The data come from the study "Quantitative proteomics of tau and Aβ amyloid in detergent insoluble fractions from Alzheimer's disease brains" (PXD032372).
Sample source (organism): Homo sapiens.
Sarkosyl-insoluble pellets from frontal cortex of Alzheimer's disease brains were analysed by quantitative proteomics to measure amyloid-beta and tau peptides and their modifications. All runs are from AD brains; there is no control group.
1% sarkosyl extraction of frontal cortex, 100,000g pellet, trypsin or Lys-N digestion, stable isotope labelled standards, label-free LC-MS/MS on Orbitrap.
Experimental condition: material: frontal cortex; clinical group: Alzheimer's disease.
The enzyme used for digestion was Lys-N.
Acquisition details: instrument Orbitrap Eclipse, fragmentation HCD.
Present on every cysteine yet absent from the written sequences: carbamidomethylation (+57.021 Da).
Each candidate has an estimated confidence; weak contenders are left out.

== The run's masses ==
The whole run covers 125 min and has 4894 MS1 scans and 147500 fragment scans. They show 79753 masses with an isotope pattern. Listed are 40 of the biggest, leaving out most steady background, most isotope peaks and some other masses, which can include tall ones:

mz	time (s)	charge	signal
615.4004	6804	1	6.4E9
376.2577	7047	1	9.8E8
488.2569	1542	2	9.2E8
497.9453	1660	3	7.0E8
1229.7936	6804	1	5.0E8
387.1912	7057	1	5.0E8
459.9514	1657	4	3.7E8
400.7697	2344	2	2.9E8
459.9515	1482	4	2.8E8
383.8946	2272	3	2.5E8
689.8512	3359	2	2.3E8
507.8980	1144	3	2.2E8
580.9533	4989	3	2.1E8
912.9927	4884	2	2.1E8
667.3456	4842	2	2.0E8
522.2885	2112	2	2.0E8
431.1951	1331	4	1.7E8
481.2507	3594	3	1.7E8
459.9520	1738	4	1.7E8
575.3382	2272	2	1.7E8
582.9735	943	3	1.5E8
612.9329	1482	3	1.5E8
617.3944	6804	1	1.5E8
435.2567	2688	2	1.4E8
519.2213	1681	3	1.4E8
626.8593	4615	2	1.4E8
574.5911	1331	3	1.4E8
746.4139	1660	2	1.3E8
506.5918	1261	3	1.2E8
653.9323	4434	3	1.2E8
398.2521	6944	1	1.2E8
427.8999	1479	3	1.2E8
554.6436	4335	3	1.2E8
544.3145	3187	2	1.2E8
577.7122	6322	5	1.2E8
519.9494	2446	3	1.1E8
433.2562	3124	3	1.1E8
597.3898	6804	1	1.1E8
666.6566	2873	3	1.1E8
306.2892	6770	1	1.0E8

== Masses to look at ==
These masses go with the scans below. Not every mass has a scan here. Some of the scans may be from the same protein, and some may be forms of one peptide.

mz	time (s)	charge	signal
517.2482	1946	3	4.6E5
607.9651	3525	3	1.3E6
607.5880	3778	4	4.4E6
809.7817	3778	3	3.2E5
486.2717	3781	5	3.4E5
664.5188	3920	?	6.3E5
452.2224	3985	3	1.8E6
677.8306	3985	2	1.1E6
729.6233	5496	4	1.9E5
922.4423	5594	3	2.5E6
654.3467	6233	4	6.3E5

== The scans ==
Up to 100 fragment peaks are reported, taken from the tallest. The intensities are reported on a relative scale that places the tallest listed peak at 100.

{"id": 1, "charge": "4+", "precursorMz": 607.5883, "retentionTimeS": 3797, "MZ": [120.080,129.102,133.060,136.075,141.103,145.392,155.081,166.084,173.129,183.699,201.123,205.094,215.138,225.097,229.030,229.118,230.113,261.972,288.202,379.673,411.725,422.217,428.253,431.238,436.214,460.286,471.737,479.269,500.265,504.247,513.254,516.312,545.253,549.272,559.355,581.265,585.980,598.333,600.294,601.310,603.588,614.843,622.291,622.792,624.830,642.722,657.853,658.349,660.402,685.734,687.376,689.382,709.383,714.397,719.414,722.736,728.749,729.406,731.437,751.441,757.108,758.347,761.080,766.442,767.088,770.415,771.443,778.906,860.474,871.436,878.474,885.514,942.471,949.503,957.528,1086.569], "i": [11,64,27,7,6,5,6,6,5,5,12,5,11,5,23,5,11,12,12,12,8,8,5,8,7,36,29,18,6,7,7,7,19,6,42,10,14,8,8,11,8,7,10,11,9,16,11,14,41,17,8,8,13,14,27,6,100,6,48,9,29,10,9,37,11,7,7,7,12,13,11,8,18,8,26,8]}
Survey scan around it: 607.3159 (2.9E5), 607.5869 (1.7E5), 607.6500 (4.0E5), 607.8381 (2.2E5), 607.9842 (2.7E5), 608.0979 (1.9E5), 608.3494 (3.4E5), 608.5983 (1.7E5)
Explained peaks:
288.202 y(2)
516.312 y(4)
860.474 y(7)
957.528 y(8)
479.269 y(8)^2+
1086.569 y(9)
657.853 y(11)^2+
714.397 y(12)^2+
778.906 y(13)^2+
767.088 y(20)^3+
614.843 b(11)^2+
658.349 y(11)^2+ 13C
Top candidate: KTLTGKEIEIDIEPTDKVERI (90%)
From: Ubiquitin-like protein NEDD8 (NEDD8, Q15843)

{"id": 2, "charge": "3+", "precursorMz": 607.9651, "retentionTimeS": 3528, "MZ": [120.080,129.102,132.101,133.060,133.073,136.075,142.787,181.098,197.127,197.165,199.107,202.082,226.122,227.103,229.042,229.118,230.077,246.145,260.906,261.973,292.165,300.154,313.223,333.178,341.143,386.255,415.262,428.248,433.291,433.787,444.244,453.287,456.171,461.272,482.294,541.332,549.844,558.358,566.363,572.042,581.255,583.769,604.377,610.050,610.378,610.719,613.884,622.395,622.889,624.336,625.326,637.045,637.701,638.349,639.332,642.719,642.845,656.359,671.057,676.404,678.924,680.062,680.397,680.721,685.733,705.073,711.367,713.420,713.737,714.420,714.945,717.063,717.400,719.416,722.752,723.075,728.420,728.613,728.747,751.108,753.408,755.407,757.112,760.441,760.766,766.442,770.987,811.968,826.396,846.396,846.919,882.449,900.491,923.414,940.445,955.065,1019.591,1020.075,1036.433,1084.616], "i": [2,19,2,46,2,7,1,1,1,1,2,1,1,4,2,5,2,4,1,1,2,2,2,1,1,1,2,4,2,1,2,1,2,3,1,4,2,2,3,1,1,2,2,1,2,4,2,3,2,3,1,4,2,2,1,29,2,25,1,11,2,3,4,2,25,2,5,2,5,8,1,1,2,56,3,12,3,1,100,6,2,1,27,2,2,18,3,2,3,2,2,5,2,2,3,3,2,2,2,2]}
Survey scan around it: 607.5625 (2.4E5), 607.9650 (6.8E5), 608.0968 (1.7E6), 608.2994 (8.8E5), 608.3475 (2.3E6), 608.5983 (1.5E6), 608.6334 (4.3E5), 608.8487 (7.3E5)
Explained peaks:
132.101 y(1)
246.145 y(2)
333.178 y(3)
461.272 y(4)
624.336 y(5)
711.367 y(6)
826.396 y(7)
940.445 y(8)
583.769 y(10)^2+
313.223 b(3)
428.248 b(4)
541.332 b(5)
656.359 b(6)
753.408 b(7)
882.449 b(8)
229.118 y(2)-NH3
444.244 y(4)-NH3
923.414 y(8)-NH3
638.349 b(6)-H2O
639.332 b(6)-NH3
136.075 immonium Y
Top candidate: KALDLDPENDSYKSNL (99%)
From: Small glutamine-rich tetratricopeptide repeat-containing protein beta (SGTB, Q96EQ0)

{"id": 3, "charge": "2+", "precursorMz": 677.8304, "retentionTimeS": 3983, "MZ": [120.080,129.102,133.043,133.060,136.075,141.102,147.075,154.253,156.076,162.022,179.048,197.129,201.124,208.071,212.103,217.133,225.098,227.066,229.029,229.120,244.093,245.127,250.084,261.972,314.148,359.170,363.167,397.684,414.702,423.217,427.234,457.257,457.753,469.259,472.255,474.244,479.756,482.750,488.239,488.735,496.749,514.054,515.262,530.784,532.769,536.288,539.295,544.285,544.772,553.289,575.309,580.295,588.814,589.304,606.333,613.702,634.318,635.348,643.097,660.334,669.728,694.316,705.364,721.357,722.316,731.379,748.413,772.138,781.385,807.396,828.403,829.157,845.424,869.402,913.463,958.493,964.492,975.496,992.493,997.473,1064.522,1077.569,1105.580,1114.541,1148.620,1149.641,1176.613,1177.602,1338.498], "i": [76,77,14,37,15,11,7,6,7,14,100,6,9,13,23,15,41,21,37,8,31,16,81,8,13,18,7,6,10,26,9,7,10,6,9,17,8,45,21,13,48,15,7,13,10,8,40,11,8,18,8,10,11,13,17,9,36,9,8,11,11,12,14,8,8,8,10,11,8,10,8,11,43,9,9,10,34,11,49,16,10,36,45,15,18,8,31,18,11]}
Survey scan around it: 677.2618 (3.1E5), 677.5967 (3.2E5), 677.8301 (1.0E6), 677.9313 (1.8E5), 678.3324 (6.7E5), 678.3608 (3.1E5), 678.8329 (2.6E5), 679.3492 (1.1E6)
Explained peaks:
179.048 y(1)
250.084 y(2)
363.167 y(3)
634.318 b(5)
731.379 b(6)
845.424 b(7)
423.217 b(7)^2+
992.493 b(8)
496.749 b(8)^2+
1105.580 b(9)
553.289 b(9)^2+
1176.613 b(10)
588.814 b(10)^2+
469.259 b(4)-H2O
828.403 b(7)-NH3
414.702 b(7)-NH3^2+
488.239 b(8)-NH3^2+
544.285 b(9)-H2O^2+
544.772 b(9)-NH3^2+
580.295 b(10)-NH3^2+
606.333 a(5)
964.492 a(8)
1148.620 a(10)
359.170 int. FPN
472.255 int. PNFL
120.080 immonium F
133.043 immonium C(cam)
Top candidate: KRDSFPNFLAC (99%)
From: NADH dehydrogenase [ubiquinone] 1 beta subcomplex subunit 7 (NDUFB7, P17568)

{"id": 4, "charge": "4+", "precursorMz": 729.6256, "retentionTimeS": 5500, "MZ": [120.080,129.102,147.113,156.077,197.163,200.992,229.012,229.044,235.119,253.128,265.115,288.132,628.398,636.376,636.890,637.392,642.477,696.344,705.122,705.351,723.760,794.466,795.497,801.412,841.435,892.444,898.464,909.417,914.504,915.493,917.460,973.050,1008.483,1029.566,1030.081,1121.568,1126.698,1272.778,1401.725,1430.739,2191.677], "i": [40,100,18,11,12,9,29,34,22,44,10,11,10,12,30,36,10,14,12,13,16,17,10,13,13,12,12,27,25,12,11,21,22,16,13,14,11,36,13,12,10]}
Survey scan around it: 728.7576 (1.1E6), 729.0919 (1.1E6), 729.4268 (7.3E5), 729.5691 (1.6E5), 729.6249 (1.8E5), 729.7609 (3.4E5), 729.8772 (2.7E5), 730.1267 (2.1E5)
Explained peaks:
156.077 y(1)
253.128 y(2)
898.464 y(9)
841.435 y(16)^2+
909.417 b(8)
1008.483 b(9)
1121.568 b(10)
235.119 y(2)-H2O
696.344 b(13)-NH3^2+
120.080 immonium F
Top candidate: KENEGFGFVIISSLNRPESGSTITVPH (90%)
From: Membrane-associated guanylate kinase, WW and PDZ domain-containing protein 2 (MAGI2, Q86UL8)

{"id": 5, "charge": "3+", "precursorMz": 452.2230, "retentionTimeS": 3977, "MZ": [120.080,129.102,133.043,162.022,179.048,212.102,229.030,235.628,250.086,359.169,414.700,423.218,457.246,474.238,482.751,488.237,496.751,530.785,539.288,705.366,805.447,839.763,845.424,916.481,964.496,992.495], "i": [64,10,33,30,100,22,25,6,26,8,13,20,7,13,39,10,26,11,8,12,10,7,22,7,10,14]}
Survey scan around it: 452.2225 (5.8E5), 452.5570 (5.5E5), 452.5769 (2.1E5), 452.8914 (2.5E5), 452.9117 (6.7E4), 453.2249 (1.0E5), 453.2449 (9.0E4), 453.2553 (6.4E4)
The same neutral mass as scan 3, in a different charge state and at about the same time. The peaks in common include that scan's b(7), b(7)^2+, b(8), b(8)^2+, y(1) and y(2).
Explained peaks:
179.048 y(1)
250.086 y(2)
845.424 b(7)
423.218 b(7)^2+
992.495 b(8)
496.751 b(8)^2+
414.700 b(7)-NH3^2+
488.237 b(8)-NH3^2+
964.496 a(8)
212.102 int. PN
359.169 int. RDS
120.080 immonium F
133.043 immonium C(cam)
Top candidate: KRDSFPNFLAC (90%)
From: NADH dehydrogenase [ubiquinone] 1 beta subcomplex subunit 7 (NDUFB7, P17568)

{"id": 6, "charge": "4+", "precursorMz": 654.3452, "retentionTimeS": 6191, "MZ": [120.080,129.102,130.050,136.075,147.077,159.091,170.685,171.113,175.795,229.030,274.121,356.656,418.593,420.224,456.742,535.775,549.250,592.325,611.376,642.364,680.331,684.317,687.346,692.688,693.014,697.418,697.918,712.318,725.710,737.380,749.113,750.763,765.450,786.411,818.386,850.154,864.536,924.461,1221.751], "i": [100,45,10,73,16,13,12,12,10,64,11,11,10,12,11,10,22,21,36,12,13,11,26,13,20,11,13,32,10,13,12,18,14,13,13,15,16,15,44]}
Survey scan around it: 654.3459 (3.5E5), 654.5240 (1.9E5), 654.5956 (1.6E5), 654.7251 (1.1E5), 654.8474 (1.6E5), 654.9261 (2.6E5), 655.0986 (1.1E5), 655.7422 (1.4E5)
Explained peaks:
864.536 y(7)
1221.751 y(10)
611.376 y(10)^2+
697.418 y(12)^2+
549.250 b(4)
712.318 b(5)
356.656 b(5)^2+
684.317 a(5)
274.121 int. CL
120.080 immonium F
136.075 immonium Y
697.918 y(12)^2+ 13C
Top candidate: KM(+15.99)CLYFGSAFATPFLVVRHQLL (60%)
From: Cytochrome c oxidase subunit 7C, mitochondrial (COX7C, P15954), if the peptide is right

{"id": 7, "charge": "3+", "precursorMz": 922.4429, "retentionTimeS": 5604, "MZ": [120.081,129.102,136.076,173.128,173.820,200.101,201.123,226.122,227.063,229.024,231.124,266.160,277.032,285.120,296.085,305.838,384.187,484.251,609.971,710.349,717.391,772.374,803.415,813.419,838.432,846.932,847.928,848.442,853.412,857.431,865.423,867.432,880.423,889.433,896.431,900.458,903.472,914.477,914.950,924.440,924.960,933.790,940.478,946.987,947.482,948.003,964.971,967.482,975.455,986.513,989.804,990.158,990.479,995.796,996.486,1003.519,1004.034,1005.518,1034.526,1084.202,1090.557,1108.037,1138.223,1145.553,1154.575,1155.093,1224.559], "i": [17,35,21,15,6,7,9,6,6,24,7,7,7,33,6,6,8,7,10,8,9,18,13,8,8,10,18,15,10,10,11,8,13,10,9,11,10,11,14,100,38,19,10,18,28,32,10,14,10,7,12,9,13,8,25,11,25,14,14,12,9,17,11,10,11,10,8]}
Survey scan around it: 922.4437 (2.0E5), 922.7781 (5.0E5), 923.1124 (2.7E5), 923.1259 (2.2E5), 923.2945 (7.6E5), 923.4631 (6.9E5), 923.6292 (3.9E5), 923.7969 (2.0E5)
Explained peaks: no assignments
Top candidate: unassigned

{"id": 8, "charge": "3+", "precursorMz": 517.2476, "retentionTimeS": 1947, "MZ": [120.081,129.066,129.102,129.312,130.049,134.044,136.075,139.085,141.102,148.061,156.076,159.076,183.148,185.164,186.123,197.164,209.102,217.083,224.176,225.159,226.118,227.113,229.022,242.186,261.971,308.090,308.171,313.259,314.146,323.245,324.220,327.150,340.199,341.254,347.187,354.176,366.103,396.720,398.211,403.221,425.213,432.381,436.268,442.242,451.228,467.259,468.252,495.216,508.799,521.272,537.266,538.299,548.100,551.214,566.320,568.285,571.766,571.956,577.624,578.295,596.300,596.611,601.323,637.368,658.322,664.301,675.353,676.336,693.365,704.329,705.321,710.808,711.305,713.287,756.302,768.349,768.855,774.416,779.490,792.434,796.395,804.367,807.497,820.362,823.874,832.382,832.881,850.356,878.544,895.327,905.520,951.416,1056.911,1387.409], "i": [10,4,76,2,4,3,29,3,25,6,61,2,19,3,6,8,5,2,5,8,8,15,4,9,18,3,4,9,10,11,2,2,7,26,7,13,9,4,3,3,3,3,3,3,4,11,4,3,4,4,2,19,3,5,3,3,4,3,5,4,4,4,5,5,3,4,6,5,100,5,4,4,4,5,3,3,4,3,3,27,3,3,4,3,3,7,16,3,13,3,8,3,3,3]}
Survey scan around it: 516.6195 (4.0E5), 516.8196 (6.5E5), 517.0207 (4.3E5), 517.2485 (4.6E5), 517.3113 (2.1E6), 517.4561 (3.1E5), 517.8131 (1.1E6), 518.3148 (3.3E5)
Explained peaks:
148.061 y(1)
308.090 y(2)
551.214 y(4)
664.301 y(5)
850.356 y(7)
951.416 y(8)
242.186 b(2)
436.268 b(4)
130.049 y(1)-H2O
224.176 b(2)-H2O
225.159 b(2)-NH3
141.102 b(3)-H2O^2+
136.075 immonium Y
Top candidate: KLGHYTDAIKDCE (90%)
From: Small glutamine-rich tetratricopeptide repeat-containing protein beta (SGTB, Q96EQ0)
Probable second peptide in the scan: KLVPQQLAH, 2+, precursor 517.31. Ions: y(1) 156.076, y(2) 227.113, y(3) 340.199, b(3) 341.254, y(6) 693.365, y(7) 792.434, b(8) 878.544, y(8) 905.520

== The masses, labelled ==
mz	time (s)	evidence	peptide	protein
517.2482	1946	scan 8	KLGHYTDAIKDCE	SGTB
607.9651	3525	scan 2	KALDLDPENDSYKSNL	SGTB
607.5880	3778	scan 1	KTLTGKEIEIDIEPTDKVERI	NEDD8
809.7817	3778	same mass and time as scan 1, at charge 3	KTLTGKEIEIDIEPTDKVERI	NEDD8
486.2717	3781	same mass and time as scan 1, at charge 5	KTLTGKEIEIDIEPTDKVERI	NEDD8
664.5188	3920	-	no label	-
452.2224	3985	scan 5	KRDSFPNFLAC	NDUFB7
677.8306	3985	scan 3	KRDSFPNFLAC	NDUFB7
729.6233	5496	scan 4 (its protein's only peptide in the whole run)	KENEGFGFVIISSLNRPESGSTITVPH	MAGI2 (rests on one peptide)
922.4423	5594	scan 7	no label	-
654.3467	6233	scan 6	KM(+15.99)CLYFGSAFATPFLVVRHQLL (uncertain)	COX7C, if the peptide is right

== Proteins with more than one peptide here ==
- Scans 2 and 8: 2 peptides of Small glutamine-rich tetratricopeptide repeat-containing protein beta (SGTB, Q96EQ0). These scans cover residues 131-143 and 178-193 of its 304 residues.